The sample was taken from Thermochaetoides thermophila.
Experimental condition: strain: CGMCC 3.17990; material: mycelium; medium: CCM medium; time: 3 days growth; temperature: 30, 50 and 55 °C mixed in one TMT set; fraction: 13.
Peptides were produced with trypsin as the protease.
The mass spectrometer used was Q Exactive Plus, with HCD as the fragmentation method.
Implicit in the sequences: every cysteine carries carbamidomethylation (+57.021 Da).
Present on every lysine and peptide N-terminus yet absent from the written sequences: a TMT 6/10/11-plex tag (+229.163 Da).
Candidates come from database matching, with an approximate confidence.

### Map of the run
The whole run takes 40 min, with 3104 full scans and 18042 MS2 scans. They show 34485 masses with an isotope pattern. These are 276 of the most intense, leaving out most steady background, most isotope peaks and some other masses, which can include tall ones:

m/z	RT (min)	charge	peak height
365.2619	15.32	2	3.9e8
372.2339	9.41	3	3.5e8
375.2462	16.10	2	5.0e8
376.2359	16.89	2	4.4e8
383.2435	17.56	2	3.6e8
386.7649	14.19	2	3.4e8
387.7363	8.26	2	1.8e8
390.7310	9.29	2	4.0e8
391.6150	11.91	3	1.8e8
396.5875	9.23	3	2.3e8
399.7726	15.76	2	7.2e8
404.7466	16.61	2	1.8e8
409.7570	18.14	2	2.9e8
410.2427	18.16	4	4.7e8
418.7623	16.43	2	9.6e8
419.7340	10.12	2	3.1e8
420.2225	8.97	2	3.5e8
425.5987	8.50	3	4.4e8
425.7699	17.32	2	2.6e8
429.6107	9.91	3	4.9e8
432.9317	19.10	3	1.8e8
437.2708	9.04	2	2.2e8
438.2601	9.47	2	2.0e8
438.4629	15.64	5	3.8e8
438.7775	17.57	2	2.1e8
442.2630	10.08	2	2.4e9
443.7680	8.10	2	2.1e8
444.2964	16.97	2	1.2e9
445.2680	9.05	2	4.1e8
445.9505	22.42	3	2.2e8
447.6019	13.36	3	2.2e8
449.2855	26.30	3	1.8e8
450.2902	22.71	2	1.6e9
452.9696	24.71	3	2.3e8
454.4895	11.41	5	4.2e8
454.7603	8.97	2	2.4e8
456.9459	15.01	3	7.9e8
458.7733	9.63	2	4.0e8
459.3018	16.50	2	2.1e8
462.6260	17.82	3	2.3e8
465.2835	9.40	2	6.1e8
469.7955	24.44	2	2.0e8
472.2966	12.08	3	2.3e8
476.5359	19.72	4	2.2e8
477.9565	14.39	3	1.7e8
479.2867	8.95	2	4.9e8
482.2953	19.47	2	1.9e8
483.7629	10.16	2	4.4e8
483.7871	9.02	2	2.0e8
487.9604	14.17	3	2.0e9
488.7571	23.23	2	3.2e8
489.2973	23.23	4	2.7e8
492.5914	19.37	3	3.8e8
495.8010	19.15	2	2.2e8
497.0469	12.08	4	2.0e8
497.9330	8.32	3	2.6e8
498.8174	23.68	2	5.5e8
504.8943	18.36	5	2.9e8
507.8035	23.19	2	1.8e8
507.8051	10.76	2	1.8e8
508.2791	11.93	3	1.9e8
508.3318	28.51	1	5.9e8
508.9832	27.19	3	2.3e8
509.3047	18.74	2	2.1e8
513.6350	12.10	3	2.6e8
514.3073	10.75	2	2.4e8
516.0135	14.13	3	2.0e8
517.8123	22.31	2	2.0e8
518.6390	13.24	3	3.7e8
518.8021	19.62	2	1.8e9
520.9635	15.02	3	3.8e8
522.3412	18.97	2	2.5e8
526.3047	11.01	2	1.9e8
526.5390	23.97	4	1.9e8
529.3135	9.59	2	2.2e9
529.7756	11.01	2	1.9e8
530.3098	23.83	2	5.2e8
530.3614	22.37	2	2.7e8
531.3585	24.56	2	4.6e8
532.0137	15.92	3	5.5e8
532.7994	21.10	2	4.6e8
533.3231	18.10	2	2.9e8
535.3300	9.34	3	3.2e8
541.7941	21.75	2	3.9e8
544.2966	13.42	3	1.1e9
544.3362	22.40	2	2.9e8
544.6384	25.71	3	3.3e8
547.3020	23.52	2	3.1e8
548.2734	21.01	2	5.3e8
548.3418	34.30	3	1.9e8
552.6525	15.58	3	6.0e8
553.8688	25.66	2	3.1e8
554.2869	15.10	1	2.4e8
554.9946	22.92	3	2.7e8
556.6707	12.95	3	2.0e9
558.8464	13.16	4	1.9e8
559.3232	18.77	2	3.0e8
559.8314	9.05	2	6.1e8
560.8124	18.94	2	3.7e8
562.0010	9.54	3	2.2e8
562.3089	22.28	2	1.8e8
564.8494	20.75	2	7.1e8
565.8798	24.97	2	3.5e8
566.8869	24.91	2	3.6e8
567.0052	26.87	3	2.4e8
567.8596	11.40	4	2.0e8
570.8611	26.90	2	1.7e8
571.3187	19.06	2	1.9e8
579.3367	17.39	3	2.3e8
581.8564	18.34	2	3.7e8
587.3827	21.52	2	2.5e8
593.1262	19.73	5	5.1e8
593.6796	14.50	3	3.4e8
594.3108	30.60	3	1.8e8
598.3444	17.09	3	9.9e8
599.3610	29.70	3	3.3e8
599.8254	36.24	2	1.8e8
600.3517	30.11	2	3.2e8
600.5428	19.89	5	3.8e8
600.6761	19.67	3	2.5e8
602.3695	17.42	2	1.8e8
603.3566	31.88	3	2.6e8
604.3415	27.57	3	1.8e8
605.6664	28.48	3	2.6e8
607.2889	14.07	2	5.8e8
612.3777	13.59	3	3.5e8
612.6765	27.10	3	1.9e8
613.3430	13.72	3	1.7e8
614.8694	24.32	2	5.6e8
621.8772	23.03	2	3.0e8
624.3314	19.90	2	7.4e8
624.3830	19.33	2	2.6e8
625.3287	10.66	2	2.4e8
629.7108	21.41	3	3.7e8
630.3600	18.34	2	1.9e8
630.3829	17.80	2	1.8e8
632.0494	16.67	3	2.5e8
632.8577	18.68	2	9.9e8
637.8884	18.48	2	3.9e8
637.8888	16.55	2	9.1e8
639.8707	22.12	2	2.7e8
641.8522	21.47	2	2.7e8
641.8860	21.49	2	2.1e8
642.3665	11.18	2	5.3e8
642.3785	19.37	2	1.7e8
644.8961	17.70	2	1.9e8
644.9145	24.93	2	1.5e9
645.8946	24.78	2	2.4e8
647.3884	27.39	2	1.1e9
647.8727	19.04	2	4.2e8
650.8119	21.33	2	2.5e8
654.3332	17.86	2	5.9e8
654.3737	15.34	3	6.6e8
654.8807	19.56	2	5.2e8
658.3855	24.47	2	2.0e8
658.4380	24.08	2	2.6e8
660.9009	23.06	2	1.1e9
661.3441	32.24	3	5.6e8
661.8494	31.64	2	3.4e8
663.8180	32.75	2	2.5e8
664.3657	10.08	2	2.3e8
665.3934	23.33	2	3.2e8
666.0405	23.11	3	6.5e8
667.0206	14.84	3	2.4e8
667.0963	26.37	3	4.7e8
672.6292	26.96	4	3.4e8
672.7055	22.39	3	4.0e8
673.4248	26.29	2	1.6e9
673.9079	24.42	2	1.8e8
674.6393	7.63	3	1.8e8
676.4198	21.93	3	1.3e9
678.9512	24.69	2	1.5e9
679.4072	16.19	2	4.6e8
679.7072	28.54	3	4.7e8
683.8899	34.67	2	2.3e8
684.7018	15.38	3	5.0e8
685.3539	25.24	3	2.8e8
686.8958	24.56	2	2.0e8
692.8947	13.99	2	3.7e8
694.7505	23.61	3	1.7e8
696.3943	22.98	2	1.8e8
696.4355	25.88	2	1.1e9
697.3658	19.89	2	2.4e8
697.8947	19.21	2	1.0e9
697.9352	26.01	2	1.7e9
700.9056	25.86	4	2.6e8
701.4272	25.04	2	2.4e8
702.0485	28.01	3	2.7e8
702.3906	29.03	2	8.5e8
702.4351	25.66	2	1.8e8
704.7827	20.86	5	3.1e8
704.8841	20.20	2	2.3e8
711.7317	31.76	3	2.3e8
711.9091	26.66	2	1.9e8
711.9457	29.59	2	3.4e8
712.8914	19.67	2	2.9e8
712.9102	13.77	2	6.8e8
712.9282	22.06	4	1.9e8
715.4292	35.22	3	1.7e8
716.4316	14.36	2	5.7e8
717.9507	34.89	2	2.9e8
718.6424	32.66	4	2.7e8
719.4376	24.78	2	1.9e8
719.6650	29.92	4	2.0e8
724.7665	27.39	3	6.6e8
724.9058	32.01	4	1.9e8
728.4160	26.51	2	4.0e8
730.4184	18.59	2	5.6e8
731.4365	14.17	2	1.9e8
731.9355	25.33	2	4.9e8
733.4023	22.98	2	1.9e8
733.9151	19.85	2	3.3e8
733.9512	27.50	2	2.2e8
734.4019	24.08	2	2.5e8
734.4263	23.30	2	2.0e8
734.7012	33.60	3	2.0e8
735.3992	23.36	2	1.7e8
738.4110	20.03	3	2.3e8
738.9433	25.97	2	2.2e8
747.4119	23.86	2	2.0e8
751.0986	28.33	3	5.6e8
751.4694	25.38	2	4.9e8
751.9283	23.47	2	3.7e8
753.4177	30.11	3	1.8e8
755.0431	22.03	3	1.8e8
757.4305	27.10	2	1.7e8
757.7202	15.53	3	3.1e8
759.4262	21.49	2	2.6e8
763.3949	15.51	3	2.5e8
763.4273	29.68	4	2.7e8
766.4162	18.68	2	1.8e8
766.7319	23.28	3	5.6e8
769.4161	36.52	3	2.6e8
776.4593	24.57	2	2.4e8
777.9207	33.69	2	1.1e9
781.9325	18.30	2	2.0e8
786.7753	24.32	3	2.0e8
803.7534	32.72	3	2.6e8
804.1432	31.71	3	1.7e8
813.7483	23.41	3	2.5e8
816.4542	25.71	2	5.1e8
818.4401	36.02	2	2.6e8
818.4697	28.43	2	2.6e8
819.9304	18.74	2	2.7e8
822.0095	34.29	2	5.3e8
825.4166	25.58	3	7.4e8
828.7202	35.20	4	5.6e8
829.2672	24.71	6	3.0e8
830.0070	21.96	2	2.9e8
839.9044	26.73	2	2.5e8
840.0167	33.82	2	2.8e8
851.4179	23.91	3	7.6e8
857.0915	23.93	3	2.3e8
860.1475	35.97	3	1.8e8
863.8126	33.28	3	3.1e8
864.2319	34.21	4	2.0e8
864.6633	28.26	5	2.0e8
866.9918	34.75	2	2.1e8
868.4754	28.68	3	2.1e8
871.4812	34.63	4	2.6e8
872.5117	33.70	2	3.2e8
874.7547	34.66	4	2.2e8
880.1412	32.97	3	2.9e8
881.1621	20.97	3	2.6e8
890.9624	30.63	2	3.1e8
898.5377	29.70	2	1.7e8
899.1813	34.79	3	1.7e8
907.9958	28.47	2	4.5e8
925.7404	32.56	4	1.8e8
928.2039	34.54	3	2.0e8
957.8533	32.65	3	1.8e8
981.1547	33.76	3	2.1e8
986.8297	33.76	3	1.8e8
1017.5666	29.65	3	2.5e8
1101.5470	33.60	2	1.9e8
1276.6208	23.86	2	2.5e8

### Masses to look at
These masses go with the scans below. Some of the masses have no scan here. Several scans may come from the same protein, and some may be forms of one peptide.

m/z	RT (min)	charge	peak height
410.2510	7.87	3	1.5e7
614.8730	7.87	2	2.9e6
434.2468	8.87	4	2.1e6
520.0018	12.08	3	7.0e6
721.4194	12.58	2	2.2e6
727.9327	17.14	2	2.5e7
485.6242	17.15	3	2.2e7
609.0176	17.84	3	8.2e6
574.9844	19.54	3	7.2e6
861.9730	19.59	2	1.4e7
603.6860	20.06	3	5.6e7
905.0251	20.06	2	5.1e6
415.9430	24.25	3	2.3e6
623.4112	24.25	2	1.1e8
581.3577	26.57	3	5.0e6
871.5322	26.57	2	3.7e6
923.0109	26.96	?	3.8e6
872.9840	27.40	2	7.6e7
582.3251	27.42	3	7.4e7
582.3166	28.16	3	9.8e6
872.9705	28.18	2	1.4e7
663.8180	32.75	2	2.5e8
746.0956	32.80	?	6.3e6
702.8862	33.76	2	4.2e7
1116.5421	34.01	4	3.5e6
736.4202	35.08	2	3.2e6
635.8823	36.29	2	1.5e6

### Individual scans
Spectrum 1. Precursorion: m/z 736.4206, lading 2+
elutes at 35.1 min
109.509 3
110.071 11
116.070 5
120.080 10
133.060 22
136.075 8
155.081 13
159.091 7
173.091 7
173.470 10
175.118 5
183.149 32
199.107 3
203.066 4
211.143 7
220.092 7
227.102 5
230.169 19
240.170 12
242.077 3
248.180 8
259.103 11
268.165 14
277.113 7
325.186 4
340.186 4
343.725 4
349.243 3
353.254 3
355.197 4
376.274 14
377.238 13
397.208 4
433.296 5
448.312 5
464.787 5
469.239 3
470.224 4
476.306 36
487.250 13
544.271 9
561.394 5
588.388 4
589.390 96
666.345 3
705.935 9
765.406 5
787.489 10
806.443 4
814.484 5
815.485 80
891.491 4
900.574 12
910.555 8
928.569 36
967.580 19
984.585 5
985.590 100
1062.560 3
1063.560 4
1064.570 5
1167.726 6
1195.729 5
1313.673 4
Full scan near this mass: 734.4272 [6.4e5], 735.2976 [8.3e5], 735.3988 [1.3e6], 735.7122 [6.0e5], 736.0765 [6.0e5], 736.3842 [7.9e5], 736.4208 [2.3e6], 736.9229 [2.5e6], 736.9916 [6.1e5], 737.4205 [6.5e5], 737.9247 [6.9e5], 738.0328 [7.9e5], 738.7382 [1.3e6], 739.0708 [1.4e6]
Best match: FVLPELGPIGSN
Probability: 0.99
Also possible: n/a
Protein: homogentisate 1,2-dioxygenase (CTHT_0044520, G0S946, Chaetomium thermophilum)
Matched peaks:
F immonium: 120.08
y1: 133.06
internal-GP: 155.08
internal-LP-28: 183.15
internal-PE-28: 199.11
y2-17: 203.07
internal-LP: 211.14
y2: 220.09
internal-PE: 227.10
whole tag: 230.17
y3-18: 259.10
internal-LGP: 268.17
y3: 277.11
internal-GPIG: 325.19
internal-LPE: 340.19
a1: 349.24
internal-PIGS: 355.20
b1: 377.24
internal-PELG: 397.21
a2: 448.31
y5-18: 469.24
y5-17: 470.22
b2: 476.31
y5: 487.25
y6: 544.27
a3: 561.39
b3: 589.39
a5: 787.49
b5: 815.49
a6: 900.57
b6-18: 910.56
b6: 928.57
b7-18: 967.58
b7: 985.59
a9: 1167.73
b9: 1195.73

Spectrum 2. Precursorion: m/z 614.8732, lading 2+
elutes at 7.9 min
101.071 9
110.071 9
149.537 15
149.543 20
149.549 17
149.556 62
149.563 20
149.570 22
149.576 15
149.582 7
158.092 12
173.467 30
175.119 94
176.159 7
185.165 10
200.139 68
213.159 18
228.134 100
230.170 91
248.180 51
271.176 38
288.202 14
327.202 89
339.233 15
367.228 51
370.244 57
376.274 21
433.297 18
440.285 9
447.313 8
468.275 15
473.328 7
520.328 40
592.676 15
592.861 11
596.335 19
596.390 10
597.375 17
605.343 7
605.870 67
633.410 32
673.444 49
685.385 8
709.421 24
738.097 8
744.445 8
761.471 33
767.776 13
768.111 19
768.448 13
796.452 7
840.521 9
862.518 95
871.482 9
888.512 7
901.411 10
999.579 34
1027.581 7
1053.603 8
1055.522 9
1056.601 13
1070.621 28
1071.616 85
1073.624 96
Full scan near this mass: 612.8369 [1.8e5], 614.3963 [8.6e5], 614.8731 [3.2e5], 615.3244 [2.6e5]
Best match: HTQLSGK
Probability: 0.99
Also possible: n/a
Protein: glycine--tRNA ligase (CTHT_0023340, G0S4S3, Chaetomium thermophilum)
Matched peaks:
Q immonium: 101.07
H immonium: 110.07
whole tag: 230.17
a1: 339.23
b1: 367.23
y1: 376.27
y2: 433.30
a2: 440.29
b2: 468.28
y3: 520.33
b3: 596.34
p-18^2: 605.87
y4: 633.41
b4: 709.42
y5-17: 744.45
y5: 761.47
b5: 796.45
y6: 862.52

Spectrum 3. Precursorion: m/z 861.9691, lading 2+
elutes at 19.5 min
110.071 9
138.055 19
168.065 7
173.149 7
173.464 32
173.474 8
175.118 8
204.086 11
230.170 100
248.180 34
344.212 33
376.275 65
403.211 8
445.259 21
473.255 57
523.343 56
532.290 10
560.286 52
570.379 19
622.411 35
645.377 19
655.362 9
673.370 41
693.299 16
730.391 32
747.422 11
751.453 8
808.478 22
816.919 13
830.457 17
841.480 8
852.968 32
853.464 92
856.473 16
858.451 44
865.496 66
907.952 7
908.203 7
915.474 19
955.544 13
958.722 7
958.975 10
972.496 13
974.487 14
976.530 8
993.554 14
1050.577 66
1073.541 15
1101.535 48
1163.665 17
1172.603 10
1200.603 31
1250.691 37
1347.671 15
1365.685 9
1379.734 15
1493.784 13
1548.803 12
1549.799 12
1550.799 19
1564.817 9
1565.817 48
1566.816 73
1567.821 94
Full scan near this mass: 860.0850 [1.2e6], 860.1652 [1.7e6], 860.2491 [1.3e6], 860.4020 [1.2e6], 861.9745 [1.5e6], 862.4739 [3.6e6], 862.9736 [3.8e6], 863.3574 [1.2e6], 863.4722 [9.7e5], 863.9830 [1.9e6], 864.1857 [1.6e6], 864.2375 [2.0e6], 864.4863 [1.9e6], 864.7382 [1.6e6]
Best match: NESLGQGGEVFK
Probability: 0.99
Also possible: n/a
Protein: homogentisate 1,2-dioxygenase (CTHT_0044520, G0S946, Chaetomium thermophilum)
Matched peaks:
whole tag: 230.17
b1: 344.21
y1: 376.28
a2: 445.26
b2: 473.26
y2: 523.34
a3: 532.29
b3: 560.29
y3: 622.41
a4: 645.38
b4-18: 655.36
b4: 673.37
b5: 730.39
y4: 751.45
y5: 808.48
a6: 830.46
p-18^2: 852.97
p-17^2: 853.46
b6: 858.45
y6: 865.50
b7: 915.47
b8: 972.50
y7-17: 976.53
y7: 993.55
y8: 1050.58
a9: 1073.54
b9: 1101.54
y9: 1163.67
a10: 1172.60
b10: 1200.60
y10: 1250.69
b11: 1347.67
y11: 1379.73

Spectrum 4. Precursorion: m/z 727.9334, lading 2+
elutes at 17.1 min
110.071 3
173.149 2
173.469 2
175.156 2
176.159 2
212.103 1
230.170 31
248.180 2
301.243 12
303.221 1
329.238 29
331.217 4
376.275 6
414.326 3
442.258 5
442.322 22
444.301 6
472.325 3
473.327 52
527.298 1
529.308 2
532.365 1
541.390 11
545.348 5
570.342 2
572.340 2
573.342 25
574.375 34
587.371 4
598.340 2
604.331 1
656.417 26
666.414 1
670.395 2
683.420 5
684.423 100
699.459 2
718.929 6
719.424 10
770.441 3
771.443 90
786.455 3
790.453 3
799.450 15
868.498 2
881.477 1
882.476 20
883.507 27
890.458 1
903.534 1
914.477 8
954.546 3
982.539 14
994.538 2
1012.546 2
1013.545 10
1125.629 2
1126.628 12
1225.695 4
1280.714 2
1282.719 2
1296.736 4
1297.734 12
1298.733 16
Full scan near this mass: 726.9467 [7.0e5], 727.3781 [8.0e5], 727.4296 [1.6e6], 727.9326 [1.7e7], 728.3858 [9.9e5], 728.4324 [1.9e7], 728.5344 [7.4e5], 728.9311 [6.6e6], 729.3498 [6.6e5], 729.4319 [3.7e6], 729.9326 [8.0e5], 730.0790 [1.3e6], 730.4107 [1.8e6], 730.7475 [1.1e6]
Best match: VIVDDPNPK
Probability: 0.99
Also possible: n/a
Protein: Prohibitin-like protein (CTHT_0006590, G0RYG3, Chaetomium thermophilum)
Matched peaks:
internal-PN: 212.10
whole tag: 230.17
a1: 301.24
b1: 329.24
y1: 376.28
a2: 414.33
b2: 442.32
y2: 473.33
b3: 541.39
y3-17: 570.34
y3: 587.37
b4: 656.42
y4-18: 666.41
y4: 684.42
p-18^2: 718.93
p-17^2: 719.42
b5: 771.44
y5: 799.45
b6: 868.50
y6: 914.48
a7: 954.55
b7: 982.54
y7: 1013.55
y8: 1126.63
Likely co-fragmented peptide: TLEPPDPTK, charge 2, m/z 728.43; its peaks: b2 444.30, b3 573.34, y3 574.38, b4 670.40, y5 786.46, b6 882.48, y6 883.51, y7 1012.55, y8 1125.63

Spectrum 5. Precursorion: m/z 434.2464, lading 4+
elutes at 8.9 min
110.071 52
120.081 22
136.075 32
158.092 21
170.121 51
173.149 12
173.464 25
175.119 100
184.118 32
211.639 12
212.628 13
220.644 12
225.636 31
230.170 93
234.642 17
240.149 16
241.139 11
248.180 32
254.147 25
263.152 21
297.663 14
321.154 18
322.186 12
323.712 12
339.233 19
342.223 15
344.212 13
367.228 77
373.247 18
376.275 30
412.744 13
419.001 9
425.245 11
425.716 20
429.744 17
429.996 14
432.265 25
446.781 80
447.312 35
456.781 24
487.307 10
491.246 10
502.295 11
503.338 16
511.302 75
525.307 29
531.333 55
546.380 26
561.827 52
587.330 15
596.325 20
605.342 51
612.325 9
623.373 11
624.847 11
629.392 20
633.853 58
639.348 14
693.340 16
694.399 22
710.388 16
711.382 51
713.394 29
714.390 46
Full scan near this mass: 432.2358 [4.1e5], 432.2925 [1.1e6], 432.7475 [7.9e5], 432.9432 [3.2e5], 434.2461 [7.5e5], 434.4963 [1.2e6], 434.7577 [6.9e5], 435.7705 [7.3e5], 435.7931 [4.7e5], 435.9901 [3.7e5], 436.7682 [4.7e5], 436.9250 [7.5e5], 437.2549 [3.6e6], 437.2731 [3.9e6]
Best match: HTGSTEFVNKR
Probability: 0.99
Also possible: n/a
Protein: DUF1237 domain-containing protein (CTHT_0034030, G0S635, Chaetomium thermophilum)
Matched peaks:
H immonium: 110.07
F immonium: 120.08
y1-17: 158.09
y1: 175.12
b1^2: 184.12
b2-18^2: 225.64
whole tag: 230.17
b2^2: 234.64
b3-18^2: 254.15
b3^2: 263.15
b4-18^2: 297.66
y3^2: 323.71
a1: 339.23
b1: 367.23
y4^2: 373.25
p-18^4: 429.74
p-18^4+i: 430.00
y5^2: 446.78
y6-18^2: 502.30
y6^2: 511.30
y7^2: 561.83
y8^2: 605.34
b4: 612.33
y9-18^2: 624.85
y3-17: 629.39
y9^2: 633.85

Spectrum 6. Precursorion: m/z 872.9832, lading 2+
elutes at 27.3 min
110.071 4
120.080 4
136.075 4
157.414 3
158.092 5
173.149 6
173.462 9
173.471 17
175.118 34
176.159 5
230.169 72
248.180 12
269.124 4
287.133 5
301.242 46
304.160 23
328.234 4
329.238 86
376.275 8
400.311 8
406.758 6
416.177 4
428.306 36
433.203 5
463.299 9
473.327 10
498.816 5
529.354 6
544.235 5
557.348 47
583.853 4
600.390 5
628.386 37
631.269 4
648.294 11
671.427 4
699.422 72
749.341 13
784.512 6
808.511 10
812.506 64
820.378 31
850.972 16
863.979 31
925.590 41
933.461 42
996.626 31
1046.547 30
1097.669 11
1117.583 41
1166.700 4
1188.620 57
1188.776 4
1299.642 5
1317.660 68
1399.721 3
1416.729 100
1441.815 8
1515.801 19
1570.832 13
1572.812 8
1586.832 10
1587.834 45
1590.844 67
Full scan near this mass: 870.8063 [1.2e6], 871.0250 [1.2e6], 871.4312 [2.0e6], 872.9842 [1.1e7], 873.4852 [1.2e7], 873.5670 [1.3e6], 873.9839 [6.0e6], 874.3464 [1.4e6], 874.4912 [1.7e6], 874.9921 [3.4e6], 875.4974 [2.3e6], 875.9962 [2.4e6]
Best match: VVEAAILATSQEER
Probability: 0.99
Also possible: n/a
Protein: glycine--tRNA ligase (CTHT_0023340, G0S4S3, Chaetomium thermophilum)
Matched peaks:
y1-17: 158.09
y1: 175.12
whole tag: 230.17
y2-17: 287.13
a1: 301.24
y2: 304.16
b1: 329.24
a2: 400.31
y3-17: 416.18
b2: 428.31
y3: 433.20
a3: 529.35
y4-17: 544.24
b3: 557.35
a4: 600.39
b4: 628.39
y5-17: 631.27
y5: 648.29
a5: 671.43
b5: 699.42
y6: 749.34
a6: 784.51
b6: 812.51
y7: 820.38
p-18^2: 863.98
b7: 925.59
y8: 933.46
b8: 996.63
y9: 1046.55
b9: 1097.67
y10: 1117.58
b10-18: 1166.70
y11: 1188.62
y12-18: 1299.64
y12: 1317.66
y13: 1416.73
b12: 1441.82

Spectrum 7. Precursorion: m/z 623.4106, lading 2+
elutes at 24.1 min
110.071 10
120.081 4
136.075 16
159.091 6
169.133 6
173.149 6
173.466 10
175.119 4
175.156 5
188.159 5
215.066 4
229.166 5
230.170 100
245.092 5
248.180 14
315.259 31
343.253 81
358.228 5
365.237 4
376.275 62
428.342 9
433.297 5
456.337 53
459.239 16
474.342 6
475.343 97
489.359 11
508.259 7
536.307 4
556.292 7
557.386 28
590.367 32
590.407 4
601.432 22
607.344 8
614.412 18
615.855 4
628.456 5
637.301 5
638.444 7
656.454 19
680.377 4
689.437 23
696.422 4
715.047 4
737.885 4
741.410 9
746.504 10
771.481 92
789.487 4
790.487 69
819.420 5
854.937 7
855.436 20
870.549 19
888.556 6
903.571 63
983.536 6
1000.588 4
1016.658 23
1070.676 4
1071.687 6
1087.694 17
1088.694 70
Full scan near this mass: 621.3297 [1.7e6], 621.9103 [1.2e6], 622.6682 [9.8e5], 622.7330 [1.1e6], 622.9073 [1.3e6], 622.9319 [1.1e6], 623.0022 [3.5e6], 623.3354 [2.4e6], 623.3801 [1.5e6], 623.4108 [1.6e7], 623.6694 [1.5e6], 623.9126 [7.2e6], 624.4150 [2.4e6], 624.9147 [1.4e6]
Best match: LITVDVK
Probability: 0.99
Also possible: n/a
Protein: Prohibitin-like protein (CTHT_0006590, G0RYG3, Chaetomium thermophilum)
Matched peaks:
whole tag: 230.17
a1: 315.26
b1: 343.25
y1: 376.28
a2: 428.34
b2: 456.34
y2: 475.34
b3: 557.39
y3: 590.37
p-18^2: 614.41
a4: 628.46
b4-18: 638.44
b4: 656.45
y4: 689.44
b5: 771.48
y5: 790.49
b6: 870.55
y6: 903.57

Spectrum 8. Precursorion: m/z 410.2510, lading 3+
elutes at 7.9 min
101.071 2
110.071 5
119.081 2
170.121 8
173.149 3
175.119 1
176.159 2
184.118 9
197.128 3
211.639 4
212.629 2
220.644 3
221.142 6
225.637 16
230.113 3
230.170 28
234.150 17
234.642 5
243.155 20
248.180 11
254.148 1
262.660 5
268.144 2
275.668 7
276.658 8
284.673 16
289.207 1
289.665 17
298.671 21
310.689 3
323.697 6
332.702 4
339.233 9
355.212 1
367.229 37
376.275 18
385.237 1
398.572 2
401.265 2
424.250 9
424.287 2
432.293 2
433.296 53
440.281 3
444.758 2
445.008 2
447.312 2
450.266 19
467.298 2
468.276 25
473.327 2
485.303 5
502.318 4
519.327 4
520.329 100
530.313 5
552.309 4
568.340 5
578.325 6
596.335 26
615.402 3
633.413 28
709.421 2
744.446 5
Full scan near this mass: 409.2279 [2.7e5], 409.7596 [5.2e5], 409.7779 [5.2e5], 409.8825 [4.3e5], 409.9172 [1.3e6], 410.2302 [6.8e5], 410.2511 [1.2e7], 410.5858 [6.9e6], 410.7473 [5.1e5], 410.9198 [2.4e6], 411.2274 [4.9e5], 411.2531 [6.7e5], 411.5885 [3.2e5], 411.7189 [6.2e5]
Same neutral mass as scan 2, at another charge and at about the same time. Shared peaks include scan 2's b1, b2, b3, b4, y1, y2, y3 and y4.
Best match: HTQLSGK
Probability: 0.99
Also possible: n/a
Protein: glycine--tRNA ligase (CTHT_0023340, G0S4S3, Chaetomium thermophilum)
Matched peaks:
Q immonium: 101.07
H immonium: 110.07
b1^2: 184.12
b2-18^2: 225.64
internal-TQ: 230.11
whole tag: 230.17
b2^2: 234.64
b3-18^2: 289.67
b3^2: 298.67
a1: 339.23
b4^2: 355.21
b1: 367.23
y1: 376.28
y2: 433.30
a2: 440.28
b2-18: 450.27
b2: 468.28
y3-18: 502.32
y3: 520.33
a3: 568.34
b3-18: 578.33
b3: 596.34
y4-18: 615.40
y4: 633.41
b4: 709.42
y5-17: 744.45

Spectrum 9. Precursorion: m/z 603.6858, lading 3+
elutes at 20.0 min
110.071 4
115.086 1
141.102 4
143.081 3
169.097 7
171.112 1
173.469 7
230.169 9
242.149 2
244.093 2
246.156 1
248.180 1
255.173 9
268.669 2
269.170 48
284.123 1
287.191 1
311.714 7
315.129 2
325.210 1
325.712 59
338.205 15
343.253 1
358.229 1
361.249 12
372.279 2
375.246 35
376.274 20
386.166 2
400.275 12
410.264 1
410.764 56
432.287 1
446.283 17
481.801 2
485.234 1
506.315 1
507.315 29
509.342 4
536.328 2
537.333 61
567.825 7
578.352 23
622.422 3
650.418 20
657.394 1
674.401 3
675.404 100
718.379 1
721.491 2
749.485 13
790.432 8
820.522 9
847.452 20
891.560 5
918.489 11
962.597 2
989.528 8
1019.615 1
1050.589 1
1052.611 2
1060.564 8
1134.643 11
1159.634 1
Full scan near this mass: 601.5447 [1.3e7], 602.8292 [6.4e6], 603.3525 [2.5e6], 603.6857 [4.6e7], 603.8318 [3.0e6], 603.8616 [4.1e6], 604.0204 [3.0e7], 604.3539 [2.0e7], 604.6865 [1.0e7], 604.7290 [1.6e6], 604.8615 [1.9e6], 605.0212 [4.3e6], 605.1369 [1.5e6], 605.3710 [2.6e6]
Best match: GLHLVAAAGDPAMK
Probability: 0.99
Also possible: n/a
Protein: homogentisate 1,2-dioxygenase (CTHT_0044520, G0S946, Chaetomium thermophilum)
Matched peaks:
H immonium: 110.07
internal-AA-28: 115.09
internal-PA-28: 141.10
internal-AA: 143.08
internal-PA: 169.10
internal-VA: 171.11
whole tag: 230.17
internal-VAA: 242.15
internal-AGD: 244.09
b3^2: 269.17
internal-DPA: 284.12
b1: 287.19
internal-AAGD: 315.13
b4^2: 325.71
y4^2: 338.21
a2: 372.28
b5^2: 375.25
y1: 376.27
b2: 400.28
b6^2: 410.76
b7^2: 446.28
b8^2: 481.80
y2: 507.32
a3: 509.34
b3: 537.33
b10^2: 567.83
y3: 578.35
a4: 622.42
b4: 650.42
y4-18: 657.39
y4: 675.40
a5: 721.49
b5: 749.49
y5: 790.43
b6: 820.52
y6: 847.45
b7: 891.56
y7: 918.49
b8: 962.60
y8: 989.53
b9: 1019.62
y9: 1060.56
b10: 1134.64
y10: 1159.63

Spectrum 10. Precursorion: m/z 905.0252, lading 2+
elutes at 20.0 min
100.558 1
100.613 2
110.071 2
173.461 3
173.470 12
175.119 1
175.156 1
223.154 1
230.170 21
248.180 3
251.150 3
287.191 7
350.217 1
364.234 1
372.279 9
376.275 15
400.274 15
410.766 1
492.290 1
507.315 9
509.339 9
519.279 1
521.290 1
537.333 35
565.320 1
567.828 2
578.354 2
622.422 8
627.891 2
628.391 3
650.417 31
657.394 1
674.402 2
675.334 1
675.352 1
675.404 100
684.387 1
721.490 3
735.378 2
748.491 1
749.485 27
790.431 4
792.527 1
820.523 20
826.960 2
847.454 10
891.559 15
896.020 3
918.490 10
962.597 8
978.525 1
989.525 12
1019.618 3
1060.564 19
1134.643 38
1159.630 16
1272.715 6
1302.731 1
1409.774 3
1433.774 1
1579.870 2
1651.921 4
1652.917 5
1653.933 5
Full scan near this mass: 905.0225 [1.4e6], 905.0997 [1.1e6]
The same neutral mass as scan 9, in a different charge state and at about the same time. The peaks in common include scan 9's y3, y4, y5, y6, y7, y8, y9 and y10.
Best match: GLHLVAAAGDPAMK
Probability: 0.99
Also possible: n/a
Protein: homogentisate 1,2-dioxygenase (CTHT_0044520, G0S946, Chaetomium thermophilum)
Matched peaks:
H immonium: 110.07
internal-LH-28: 223.15
whole tag: 230.17
internal-LH: 251.15
b1: 287.19
internal-HLV: 350.22
internal-LHL: 364.23
a2: 372.28
y1: 376.28
b2: 400.27
y2: 507.32
a3: 509.34
b3: 537.33
b10^2: 567.83
y3: 578.35
a4: 622.42
b4: 650.42
y4-18: 657.39
y4: 675.40
a5: 721.49
b5: 749.49
y5: 790.43
a6: 792.53
b6: 820.52
y6: 847.45
b7: 891.56
p-18^2: 896.02
y7: 918.49
b8: 962.60
y8: 989.53
b9: 1019.62
y9: 1060.56
b10: 1134.64
y10: 1159.63
y11: 1272.72
b12: 1302.73
y12: 1409.77
b13: 1433.77

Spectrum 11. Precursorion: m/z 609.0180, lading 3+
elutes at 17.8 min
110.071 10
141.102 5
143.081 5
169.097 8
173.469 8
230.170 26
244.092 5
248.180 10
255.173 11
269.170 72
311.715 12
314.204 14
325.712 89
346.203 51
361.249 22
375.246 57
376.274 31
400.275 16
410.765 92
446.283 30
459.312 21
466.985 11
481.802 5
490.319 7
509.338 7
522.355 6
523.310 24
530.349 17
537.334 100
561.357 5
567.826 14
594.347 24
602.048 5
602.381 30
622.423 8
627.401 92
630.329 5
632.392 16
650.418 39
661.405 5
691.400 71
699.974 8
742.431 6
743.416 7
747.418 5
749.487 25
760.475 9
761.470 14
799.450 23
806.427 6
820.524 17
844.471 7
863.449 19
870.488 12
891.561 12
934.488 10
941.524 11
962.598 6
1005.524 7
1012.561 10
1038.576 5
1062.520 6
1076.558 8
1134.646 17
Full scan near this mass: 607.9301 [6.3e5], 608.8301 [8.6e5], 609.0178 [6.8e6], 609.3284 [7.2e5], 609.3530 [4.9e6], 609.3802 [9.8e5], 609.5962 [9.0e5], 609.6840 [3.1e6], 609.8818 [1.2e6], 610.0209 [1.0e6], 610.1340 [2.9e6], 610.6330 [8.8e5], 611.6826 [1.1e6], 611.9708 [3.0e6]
Against scan 10, the neutral mass is about 16.00 Da heavier. The peaks in common include scan 10's b4, b5, b6, b7, b8, b10, b10^2 and y1. Moved by the same mass: that scan's y2 to 523.31, y3 to 594.35, y4 to 691.40, y5 to 806.43, y6 to 863.45.
Best match: GLHLVAAAGDPAM(ox)K
Probability: 0.99
Also possible: n/a
Protein: homogentisate 1,2-dioxygenase (CTHT_0044520, G0S946, Chaetomium thermophilum)
Matched peaks:
H immonium: 110.07
internal-PA-28: 141.10
internal-AA: 143.08
internal-PA: 169.10
whole tag: 230.17
internal-AGD: 244.09
b3^2: 269.17
y4-64^2: 314.20
b4^2: 325.71
y4^2: 346.20
b5^2: 375.25
y1: 376.27
b2: 400.28
b6^2: 410.77
b7^2: 446.28
y2-64: 459.31
b8^2: 481.80
a3: 509.34
y2: 523.31
y3-64: 530.35
b3: 537.33
b10^2: 567.83
y3: 594.35
a4: 622.42
y4-64: 627.40
b4: 650.42
y4: 691.40
y5-64: 742.43
b5: 749.49
y6-64: 799.45
y5: 806.43
b6: 820.52
y6: 863.45
y7-64: 870.49
b7: 891.56
y7: 934.49
y8-64: 941.52
b8: 962.60
y8: 1005.52
y9-64: 1012.56
y9: 1076.56
b10: 1134.65

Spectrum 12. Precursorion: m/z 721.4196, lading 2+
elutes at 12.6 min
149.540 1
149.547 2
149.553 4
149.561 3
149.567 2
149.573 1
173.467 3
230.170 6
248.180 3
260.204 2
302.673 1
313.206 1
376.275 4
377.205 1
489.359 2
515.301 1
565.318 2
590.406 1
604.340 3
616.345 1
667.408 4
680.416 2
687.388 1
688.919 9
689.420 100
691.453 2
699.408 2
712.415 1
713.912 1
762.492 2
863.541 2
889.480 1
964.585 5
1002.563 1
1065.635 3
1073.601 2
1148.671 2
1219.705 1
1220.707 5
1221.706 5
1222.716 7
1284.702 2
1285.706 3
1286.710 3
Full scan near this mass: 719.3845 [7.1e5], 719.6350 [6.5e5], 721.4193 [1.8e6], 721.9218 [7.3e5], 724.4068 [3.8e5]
Best match: M(ox)TTTATTLK
Probability: 0.90
Also possible: n/a
Protein: glycine--tRNA ligase (CTHT_0023340, G0S4S3, Chaetomium thermophilum)
Matched peaks:
whole tag: 230.17
y1: 376.28
b1: 377.21
y2: 489.36
b3-64: 515.30
y3: 590.41
b4-64: 616.35
b5-64: 687.39
p-64^2: 689.42
y4: 691.45
p-18^2: 712.42
y5: 762.49
y6: 863.54
b7-64: 889.48
y7: 964.59
b8-64: 1002.56
y8: 1065.64

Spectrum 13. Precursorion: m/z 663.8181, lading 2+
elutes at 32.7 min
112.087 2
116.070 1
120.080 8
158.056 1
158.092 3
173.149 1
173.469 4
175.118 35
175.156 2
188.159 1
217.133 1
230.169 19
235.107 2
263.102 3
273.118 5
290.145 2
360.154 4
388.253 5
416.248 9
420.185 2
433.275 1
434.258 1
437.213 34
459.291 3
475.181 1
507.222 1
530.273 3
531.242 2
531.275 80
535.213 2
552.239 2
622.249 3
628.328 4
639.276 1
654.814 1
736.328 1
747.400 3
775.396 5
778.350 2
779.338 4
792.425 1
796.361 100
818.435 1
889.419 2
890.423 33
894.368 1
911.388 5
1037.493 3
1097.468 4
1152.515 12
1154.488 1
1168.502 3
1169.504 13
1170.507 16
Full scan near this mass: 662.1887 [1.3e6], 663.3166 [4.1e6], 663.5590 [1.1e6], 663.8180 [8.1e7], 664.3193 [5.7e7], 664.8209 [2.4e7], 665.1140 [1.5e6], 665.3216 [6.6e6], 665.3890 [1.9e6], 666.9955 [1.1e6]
Best match: WDPFDFDR
Probability: 0.99
Also possible: n/a
Protein: homogentisate 1,2-dioxygenase (CTHT_0044520, G0S946, Chaetomium thermophilum)
Matched peaks:
R-17 immonium: 112.09
F immonium: 120.08
y1-17: 158.09
y1: 175.12
whole tag: 230.17
internal-FD-28: 235.11
internal-FD: 263.10
y2-17: 273.12
y2: 290.15
internal-DPF: 360.15
a1: 388.25
b1: 416.25
y3-17: 420.19
y3: 437.21
internal-DPFD: 475.18
internal-PFDF: 507.22
b2: 531.28
y4-17: 535.21
y4: 552.24
internal-PFDFD: 622.25
b3: 628.33
p-18^2: 654.81
a4: 747.40
b4: 775.40
y6-18: 778.35
y6-17: 779.34
y6: 796.36
b5: 890.42
y7-17: 894.37
y7: 911.39
b6: 1037.49
b7: 1152.52

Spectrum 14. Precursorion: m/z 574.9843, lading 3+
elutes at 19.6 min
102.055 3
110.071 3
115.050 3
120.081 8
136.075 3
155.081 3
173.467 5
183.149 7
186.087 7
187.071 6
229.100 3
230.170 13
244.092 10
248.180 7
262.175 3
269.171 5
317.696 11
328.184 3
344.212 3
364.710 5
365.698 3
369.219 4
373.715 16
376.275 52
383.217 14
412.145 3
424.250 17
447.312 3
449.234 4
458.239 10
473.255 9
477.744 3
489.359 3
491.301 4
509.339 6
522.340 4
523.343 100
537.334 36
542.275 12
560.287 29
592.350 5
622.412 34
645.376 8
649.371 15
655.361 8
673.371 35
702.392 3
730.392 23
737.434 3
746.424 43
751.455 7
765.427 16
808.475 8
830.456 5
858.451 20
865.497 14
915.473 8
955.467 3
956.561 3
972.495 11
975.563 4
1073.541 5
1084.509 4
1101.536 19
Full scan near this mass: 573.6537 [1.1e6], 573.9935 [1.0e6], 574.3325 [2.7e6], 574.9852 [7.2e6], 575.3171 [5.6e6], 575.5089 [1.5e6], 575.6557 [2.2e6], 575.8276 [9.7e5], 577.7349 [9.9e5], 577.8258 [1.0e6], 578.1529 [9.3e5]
The same neutral mass as scan 3, at another charge and at about the same time. Shared peaks include that scan's b8, b9, y1, y2, y3, y4, y5 and y6.
Best match: NESLGQGGEVFK
Probability: 0.99
Also possible: n/a
Protein: homogentisate 1,2-dioxygenase (CTHT_0044520, G0S946, Chaetomium thermophilum)
Matched peaks:
E immonium: 102.06
internal-GG: 115.05
F immonium: 120.08
internal-GQ: 186.09
internal-GE: 187.07
whole tag: 230.17
internal-GGE: 244.09
y2^2: 262.18
b1: 344.21
y1: 376.28
y6-18^2: 424.25
b2: 473.26
y2: 523.34
b3-18: 542.28
b3: 560.29
y3: 622.41
a4: 645.38
b4-18: 655.36
b4: 673.37
a5: 702.39
b5: 730.39
y4: 751.46
y5: 808.48
a6: 830.46
b6: 858.45
y6: 865.50
b7: 915.47
b8-17: 955.47
b8: 972.50
a9: 1073.54
b9-17: 1084.51
b9: 1101.54
Likely co-fragmented peptide: GHIPMPLPGTDK, charge 3, m/z 574.33; its peaks: y2 491.30, b3 537.33, y3 592.35, y4 649.37, y5 746.42, b5 765.43, y7 956.56, b7 975.56

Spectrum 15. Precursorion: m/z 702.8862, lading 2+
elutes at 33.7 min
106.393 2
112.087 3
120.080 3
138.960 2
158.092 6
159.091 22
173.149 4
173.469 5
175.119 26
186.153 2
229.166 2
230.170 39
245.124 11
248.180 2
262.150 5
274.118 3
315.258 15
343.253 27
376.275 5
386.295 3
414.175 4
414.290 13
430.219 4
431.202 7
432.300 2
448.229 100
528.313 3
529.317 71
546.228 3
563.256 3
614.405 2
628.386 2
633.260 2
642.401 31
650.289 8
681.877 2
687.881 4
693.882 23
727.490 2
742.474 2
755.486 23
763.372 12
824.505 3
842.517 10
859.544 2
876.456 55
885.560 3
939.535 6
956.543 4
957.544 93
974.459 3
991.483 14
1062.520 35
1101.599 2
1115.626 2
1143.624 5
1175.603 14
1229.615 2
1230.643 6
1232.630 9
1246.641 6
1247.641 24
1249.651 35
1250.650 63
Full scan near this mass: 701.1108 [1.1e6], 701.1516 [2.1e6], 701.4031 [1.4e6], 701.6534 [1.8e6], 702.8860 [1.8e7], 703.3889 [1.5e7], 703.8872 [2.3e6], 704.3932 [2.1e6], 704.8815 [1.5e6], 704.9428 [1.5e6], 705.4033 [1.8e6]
Best match: LADILSDWSR
Probability: 0.99
Also possible: n/a
Protein: DUF1237 domain-containing protein (CTHT_0034030, G0S635, Chaetomium thermophilum)
Matched peaks:
R-17 immonium: 112.09
y1-17: 158.09
W immonium: 159.09
y1: 175.12
whole tag: 230.17
y2-17: 245.12
y2: 262.15
internal-WS: 274.12
a1: 315.26
b1: 343.25
a2: 386.30
b2: 414.29
y3-18: 430.22
y3-17: 431.20
y3: 448.23
b3: 529.32
y4-17: 546.23
y4: 563.26
a4: 614.41
y5-17: 633.26
b4: 642.40
y5: 650.29
p-18^2: 693.88
a5: 727.49
b5: 755.49
y6: 763.37
b6-18: 824.51
b6: 842.52
y7: 876.46
b7-18: 939.54
b7: 957.54
y8-17: 974.46
y8: 991.48
y9: 1062.52
a8: 1115.63
b8: 1143.62

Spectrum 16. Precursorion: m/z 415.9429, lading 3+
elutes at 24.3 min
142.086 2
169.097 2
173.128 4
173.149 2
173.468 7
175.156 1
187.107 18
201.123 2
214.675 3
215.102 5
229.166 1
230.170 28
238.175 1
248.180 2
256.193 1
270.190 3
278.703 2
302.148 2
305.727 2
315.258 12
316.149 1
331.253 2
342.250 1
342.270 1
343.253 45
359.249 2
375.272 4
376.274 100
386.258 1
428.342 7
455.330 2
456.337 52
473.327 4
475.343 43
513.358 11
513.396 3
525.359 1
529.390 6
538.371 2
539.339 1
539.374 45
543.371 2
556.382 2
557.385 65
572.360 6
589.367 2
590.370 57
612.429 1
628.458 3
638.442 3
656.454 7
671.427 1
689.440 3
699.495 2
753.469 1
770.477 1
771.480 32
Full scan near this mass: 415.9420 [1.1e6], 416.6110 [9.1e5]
The same neutral mass as scan 7, at another charge and at about the same time. The peaks in common include scan 7's b2, b3, b4, b5, y1, y2, y3 and y4.
Best match: LITVDVK
Probability: 0.99
Also possible: n/a
Protein: Prohibitin-like protein (CTHT_0006590, G0RYG3, Chaetomium thermophilum)
Matched peaks:
internal-TV-28: 173.13
internal-VD-28: 187.11
internal-TV: 201.12
internal-VD: 215.10
whole tag: 230.17
y2^2: 238.18
a1: 315.26
internal-TVD: 316.15
b1: 343.25
y1-17: 359.25
y1: 376.27
a2: 428.34
b2: 456.34
y2: 475.34
a3: 529.39
b3-18: 539.37
b3: 557.39
y3-18: 572.36
y3: 590.37
a4: 628.46
b4-18: 638.44
b4: 656.45
y4-18: 671.43
y4: 689.44
b5-18: 753.47
b5: 771.48

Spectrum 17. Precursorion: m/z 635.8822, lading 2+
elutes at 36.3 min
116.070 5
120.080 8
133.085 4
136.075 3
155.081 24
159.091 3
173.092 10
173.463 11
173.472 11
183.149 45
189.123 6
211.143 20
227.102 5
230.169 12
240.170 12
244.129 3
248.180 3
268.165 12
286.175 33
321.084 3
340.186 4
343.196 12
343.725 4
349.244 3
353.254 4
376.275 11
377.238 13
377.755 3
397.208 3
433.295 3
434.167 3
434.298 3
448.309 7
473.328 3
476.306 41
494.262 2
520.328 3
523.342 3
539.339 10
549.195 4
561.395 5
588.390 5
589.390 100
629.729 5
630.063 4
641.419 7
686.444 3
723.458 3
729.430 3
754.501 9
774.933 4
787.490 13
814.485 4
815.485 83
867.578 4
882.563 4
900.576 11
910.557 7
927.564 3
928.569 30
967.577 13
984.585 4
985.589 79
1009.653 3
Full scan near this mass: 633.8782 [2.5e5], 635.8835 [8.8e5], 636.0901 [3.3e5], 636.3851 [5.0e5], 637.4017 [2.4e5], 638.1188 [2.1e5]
Compared with scan 1, this peptide measures about 201.08 Da lighter. The peaks in common include scan 1's b1, b2, b3, b5, b6 and b7. Moved by the same mass: that scan's y5 to 286.18 (y3 here), y6 to 343.20 (y4 here).
Best match: FVLPELGPIG
Probability: 0.99
Also possible: n/a
Protein: homogentisate 1,2-dioxygenase (CTHT_0044520, G0S946, Chaetomium thermophilum)
Matched peaks:
F immonium: 120.08
internal-GP: 155.08
internal-LP-28: 183.15
y2: 189.12
internal-LP: 211.14
internal-PE: 227.10
whole tag: 230.17
y3-18: 268.17
y3: 286.18
internal-LPE: 340.19
y4: 343.20
a1: 349.24
b1: 377.24
internal-PELG: 397.21
a2: 448.31
b2: 476.31
internal-PELGP: 494.26
a3: 561.40
b3: 589.39
b4: 686.44
a5: 787.49
b5: 815.49
a6: 900.58
b6-18: 910.56
b6: 928.57
b7-18: 967.58
b7: 985.59

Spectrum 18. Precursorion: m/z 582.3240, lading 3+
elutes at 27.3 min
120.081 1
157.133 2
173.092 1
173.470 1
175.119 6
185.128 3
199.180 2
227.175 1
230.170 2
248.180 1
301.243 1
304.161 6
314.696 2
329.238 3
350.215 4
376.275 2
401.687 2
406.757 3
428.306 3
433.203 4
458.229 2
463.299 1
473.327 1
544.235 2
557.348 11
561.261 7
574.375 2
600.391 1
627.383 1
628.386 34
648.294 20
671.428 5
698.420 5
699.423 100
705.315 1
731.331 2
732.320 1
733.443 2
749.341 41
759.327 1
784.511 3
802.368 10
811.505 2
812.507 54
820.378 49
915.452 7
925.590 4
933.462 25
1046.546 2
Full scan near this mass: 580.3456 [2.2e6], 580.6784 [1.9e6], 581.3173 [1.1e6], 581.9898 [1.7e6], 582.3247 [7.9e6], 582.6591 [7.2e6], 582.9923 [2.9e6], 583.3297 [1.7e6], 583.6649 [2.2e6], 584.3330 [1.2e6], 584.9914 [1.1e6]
The same neutral mass as scan 6, at another charge and at about the same time. The peaks in common include scan 6's y1, y2, y3, y5, y6, y7, y8 and y9.
Best match: VVEAAILATSQEER
Probability: 0.99
Also possible: n/a
Protein: glycine--tRNA ligase (CTHT_0023340, G0S4S3, Chaetomium thermophilum)
Matched peaks:
internal-AI-28: 157.13
internal-AT: 173.09
y1: 175.12
internal-AI: 185.13
internal-IL-28: 199.18
internal-IL: 227.18
whole tag: 230.17
a1: 301.24
y2: 304.16
b1: 329.24
y7-18^2: 401.69
b2: 428.31
y3: 433.20
y8-18^2: 458.23
y4-17: 544.24
b3: 557.35
y4: 561.26
a4: 600.39
b4: 628.39
y5: 648.29
a5: 671.43
b5: 699.42
y6-18: 731.33
y6-17: 732.32
y6: 749.34
a6: 784.51
y7-18: 802.37
b6: 812.51
y7: 820.38
y8-18: 915.45
b7: 925.59
y8: 933.46
y9: 1046.55

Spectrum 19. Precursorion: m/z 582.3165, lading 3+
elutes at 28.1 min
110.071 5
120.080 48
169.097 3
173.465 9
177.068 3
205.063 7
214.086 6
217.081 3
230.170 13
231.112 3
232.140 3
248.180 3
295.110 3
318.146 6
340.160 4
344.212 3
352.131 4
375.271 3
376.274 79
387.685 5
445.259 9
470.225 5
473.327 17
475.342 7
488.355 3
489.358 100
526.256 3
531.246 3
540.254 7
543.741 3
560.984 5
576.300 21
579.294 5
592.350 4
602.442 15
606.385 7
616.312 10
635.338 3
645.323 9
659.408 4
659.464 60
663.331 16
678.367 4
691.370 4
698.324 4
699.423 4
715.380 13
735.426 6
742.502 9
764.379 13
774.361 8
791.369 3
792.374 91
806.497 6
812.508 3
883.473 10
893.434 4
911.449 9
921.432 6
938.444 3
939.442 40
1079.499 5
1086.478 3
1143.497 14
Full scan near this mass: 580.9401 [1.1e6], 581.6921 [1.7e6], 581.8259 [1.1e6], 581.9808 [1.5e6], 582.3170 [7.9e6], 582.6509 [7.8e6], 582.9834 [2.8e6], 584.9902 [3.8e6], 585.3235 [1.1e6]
Best match: NTMSEFM(ox)GLIK
Probability: 0.99
Also possible: n/a
Protein: homogentisate 1,2-dioxygenase (CTHT_0044520, G0S946, Chaetomium thermophilum)
Matched peaks:
F immonium: 120.08
internal-M(ox)G-28: 177.07
internal-M(ox)G: 205.06
internal-SE: 217.08
whole tag: 230.17
internal-FM(ox): 295.11
internal-M(ox)GL: 318.15
b1: 344.21
internal-FM(ox)G: 352.13
y1: 376.27
b2: 445.26
y2: 489.36
p-64^3: 560.98
b3: 576.30
y3: 602.44
a4: 635.34
b4-18: 645.32
y4: 659.46
b4: 663.33
y5-64: 742.50
a5: 764.38
b5-18: 774.36
b5: 792.37
y5: 806.50
a6: 911.45
b6-18: 921.43
b6: 939.44
b8-64: 1079.50
b7: 1086.48
b8: 1143.50

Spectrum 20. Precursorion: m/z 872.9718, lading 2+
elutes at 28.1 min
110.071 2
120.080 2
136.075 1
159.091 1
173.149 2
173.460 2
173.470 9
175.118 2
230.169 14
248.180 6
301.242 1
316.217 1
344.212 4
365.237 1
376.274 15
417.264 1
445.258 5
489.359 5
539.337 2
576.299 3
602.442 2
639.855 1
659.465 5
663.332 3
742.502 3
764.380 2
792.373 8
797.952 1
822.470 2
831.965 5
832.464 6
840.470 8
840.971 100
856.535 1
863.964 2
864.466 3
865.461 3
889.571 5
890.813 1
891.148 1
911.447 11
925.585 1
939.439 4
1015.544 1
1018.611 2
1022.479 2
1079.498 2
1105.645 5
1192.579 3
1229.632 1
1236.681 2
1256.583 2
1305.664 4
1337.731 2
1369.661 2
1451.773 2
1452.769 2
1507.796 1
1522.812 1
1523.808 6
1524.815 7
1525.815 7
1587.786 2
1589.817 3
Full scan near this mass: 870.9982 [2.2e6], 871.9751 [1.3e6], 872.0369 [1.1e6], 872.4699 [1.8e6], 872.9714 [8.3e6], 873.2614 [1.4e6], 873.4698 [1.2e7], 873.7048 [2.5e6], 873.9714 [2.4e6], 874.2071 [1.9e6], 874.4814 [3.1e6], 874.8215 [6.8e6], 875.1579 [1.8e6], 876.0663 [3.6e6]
The same neutral mass as scan 19, at another charge and at about the same time. Recurring here: scan 19's b3, b4, b5, b6, y1, y2, y3 and y4.
Best match: NTMSEFM(ox)GLIK
Probability: 0.99
Also possible: n/a
Protein: homogentisate 1,2-dioxygenase (CTHT_0044520, G0S946, Chaetomium thermophilum)
Matched peaks:
F immonium: 120.08
whole tag: 230.17
a1: 316.22
b1: 344.21
y1: 376.27
a2: 417.26
b2: 445.26
y2: 489.36
b3: 576.30
y3: 602.44
y4: 659.47
b4: 663.33
y5-64: 742.50
a5: 764.38
b5: 792.37
p-64^2: 840.97
p-18^2: 863.96
p-18^2+i: 864.47
y6-64: 889.57
a6: 911.45
b6: 939.44
y7-64: 1018.61
b7-64: 1022.48
b8-64: 1079.50
y8-64: 1105.65
b9-64: 1192.58
y9-64: 1236.68
b9: 1256.58
b10-64: 1305.66
y10-64: 1337.73
b10: 1369.66

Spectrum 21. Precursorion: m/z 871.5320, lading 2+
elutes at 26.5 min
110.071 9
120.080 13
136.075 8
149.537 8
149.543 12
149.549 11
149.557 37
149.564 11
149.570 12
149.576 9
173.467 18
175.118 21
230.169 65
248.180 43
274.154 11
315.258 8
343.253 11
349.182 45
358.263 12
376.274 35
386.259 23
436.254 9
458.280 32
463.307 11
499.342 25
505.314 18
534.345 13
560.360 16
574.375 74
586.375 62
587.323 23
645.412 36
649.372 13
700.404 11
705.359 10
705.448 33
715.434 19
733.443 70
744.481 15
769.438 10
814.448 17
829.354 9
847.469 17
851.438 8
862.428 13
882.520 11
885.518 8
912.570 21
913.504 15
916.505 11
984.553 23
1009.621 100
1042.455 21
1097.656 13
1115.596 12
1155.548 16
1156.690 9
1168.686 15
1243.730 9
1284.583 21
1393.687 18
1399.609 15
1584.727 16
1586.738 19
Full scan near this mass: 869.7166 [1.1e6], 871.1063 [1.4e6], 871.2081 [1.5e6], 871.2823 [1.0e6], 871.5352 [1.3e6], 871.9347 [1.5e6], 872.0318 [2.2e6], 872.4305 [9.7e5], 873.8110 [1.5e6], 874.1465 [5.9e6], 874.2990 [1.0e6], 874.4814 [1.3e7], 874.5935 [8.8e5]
Best match: GVLSFPPAVAPTK
Probability: 0.99
Also possible: n/a
Protein: glycine--tRNA ligase (CTHT_0023340, G0S4S3, Chaetomium thermophilum)
Matched peaks:
F immonium: 120.08
whole tag: 230.17
a2: 358.26
y1: 376.27
b2: 386.26
internal-PPAVA: 436.25
b3: 499.34
y8^2: 505.31
y3: 574.38
b4: 586.38
y4: 645.41
a5: 705.45
b5-18: 715.43
b5: 733.44
y5: 744.48
y7: 912.57
y8: 1009.62
b9: 1097.66
y9: 1156.69
b10: 1168.69
y10: 1243.73

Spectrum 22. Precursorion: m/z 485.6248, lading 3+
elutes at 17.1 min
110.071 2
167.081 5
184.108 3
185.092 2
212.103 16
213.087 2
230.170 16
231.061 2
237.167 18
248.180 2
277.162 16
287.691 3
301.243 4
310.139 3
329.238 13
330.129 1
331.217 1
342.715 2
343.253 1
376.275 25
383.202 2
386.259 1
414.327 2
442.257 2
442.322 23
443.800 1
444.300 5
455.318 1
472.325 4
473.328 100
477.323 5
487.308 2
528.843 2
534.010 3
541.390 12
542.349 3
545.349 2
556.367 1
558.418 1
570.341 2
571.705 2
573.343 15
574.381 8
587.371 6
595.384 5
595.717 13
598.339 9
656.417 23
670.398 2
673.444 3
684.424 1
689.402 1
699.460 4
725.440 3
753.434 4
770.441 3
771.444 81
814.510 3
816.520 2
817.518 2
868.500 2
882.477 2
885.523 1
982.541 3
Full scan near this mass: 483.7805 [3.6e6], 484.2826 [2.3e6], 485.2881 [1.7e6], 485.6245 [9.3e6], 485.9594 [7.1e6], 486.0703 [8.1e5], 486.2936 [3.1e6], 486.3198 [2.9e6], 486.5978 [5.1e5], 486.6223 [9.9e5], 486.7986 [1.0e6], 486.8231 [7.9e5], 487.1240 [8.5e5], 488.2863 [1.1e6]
The same neutral mass as scan 4, in a different charge state and at about the same time. Shared peaks include that scan's b4, b5, b6, b7, y1, y2, y3 and y4.
Best match: VIVDDPNPK
Probability: 0.99
Also possible: n/a
Protein: Prohibitin-like protein (CTHT_0006590, G0RYG3, Chaetomium thermophilum)
Matched peaks:
internal-PN-28: 184.11
internal-DP-28: 185.09
internal-PN: 212.10
internal-DP: 213.09
whole tag: 230.17
internal-DD: 231.06
y2^2: 237.17
a1: 301.24
b1: 329.24
internal-VDD: 330.13
y4^2: 342.72
y1: 376.28
a2: 414.33
b2: 442.32
y2-18: 455.32
y2: 473.33
b3: 541.39
y3-17: 570.34
y3: 587.37
b4: 656.42
y4: 684.42
b5-18: 753.43
b5: 771.44
b6: 868.50
b7: 982.54

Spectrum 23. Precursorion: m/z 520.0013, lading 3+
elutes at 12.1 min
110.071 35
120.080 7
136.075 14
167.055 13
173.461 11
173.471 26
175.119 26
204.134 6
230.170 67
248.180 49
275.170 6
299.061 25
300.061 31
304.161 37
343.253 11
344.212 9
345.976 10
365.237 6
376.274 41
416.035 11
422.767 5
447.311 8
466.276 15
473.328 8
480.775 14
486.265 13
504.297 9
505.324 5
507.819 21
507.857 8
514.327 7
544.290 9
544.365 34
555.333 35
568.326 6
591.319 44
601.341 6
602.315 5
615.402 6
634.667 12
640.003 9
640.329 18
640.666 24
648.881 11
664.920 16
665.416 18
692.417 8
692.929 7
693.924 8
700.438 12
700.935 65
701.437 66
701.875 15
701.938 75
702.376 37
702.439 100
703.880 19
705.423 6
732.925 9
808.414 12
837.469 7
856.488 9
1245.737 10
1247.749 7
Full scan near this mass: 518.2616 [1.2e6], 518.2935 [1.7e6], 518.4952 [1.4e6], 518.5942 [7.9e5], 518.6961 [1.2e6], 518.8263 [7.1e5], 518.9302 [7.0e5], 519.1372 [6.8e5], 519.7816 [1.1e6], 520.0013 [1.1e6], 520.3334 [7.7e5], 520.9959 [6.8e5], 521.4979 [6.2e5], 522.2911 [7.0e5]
Best match: NAELKPAK
Probability: 0.90
Also possible: n/a
Protein: homogentisate 1,2-dioxygenase (CTHT_0044520, G0S946, Chaetomium thermophilum)
Matched peaks:
whole tag: 230.17
b1: 344.21
y1: 376.27
y2: 447.31
b5^2: 507.82
y5^2: 507.86
p-17^3: 514.33
b3: 544.29
y3: 544.37

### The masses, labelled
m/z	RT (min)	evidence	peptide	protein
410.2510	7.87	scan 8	HTQLSGK	glycine--tRNA ligase (G0S4S3)
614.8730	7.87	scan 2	HTQLSGK	glycine--tRNA ligase (G0S4S3)
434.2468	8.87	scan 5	HTGSTEFVNKR	DUF1237 domain-containing protein (G0S635)
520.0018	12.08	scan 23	NAELKPAK	homogentisate 1,2-dioxygenase (G0S946)
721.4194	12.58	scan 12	M(ox)TTTATTLK	glycine--tRNA ligase (G0S4S3)
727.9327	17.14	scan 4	VIVDDPNPK	Prohibitin-like protein (G0RYG3)
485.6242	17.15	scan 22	VIVDDPNPK	Prohibitin-like protein (G0RYG3)
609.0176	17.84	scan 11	GLHLVAAAGDPAM(ox)K	homogentisate 1,2-dioxygenase (G0S946)
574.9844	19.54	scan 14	NESLGQGGEVFK	homogentisate 1,2-dioxygenase (G0S946)
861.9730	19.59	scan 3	NESLGQGGEVFK	homogentisate 1,2-dioxygenase (G0S946)
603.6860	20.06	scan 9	GLHLVAAAGDPAMK	homogentisate 1,2-dioxygenase (G0S946)
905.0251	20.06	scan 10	GLHLVAAAGDPAMK	homogentisate 1,2-dioxygenase (G0S946)
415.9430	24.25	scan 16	LITVDVK	Prohibitin-like protein (G0RYG3)
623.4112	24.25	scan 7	LITVDVK	Prohibitin-like protein (G0RYG3)
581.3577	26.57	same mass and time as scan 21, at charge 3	GVLSFPPAVAPTK	glycine--tRNA ligase (G0S4S3)
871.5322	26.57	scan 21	GVLSFPPAVAPTK	glycine--tRNA ligase (G0S4S3)
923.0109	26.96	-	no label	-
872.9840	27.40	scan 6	VVEAAILATSQEER	glycine--tRNA ligase (G0S4S3)
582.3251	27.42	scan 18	VVEAAILATSQEER	glycine--tRNA ligase (G0S4S3)
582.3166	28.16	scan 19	NTMSEFM(ox)GLIK	homogentisate 1,2-dioxygenase (G0S946)
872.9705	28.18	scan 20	NTMSEFM(ox)GLIK	homogentisate 1,2-dioxygenase (G0S946)
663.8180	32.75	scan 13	WDPFDFDR	homogentisate 1,2-dioxygenase (G0S946)
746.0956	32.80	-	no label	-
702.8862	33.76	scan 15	LADILSDWSR	DUF1237 domain-containing protein (G0S635)
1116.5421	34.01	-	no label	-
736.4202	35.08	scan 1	FVLPELGPIGSN	homogentisate 1,2-dioxygenase (G0S946)
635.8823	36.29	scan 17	FVLPELGPIG	homogentisate 1,2-dioxygenase (G0S946)

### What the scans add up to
- Scans 1, 3, 9, 10, 11, 13, 14, 17, 19, 20 and 23: 7 peptides of homogentisate 1,2-dioxygenase (CTHT_0044520, G0S946, Chaetomium thermophilum). These scans cover residues 88-99, 111-118, 125-138, 222-233, 357-367 and 406-413 of its 471 residues.
- Scans 2, 6, 8, 12, 18 and 21: 4 peptides of glycine--tRNA ligase (CTHT_0023340, G0S4S3, Chaetomium thermophilum). These scans cover residues 1-9, 302-308, 438-451 and 533-545 of its 664 residues.
- Scans 4, 7, 16 and 22: 2 peptides of Prohibitin-like protein (CTHT_0006590, G0RYG3, Chaetomium thermophilum). These scans cover residues 48-56 and 121-127 of its 361 residues.
- Scans 5 and 15: 2 peptides of DUF1237 domain-containing protein (CTHT_0034030, G0S635, Chaetomium thermophilum). These scans cover residues 255-265 and 371-380 of its 555 residues.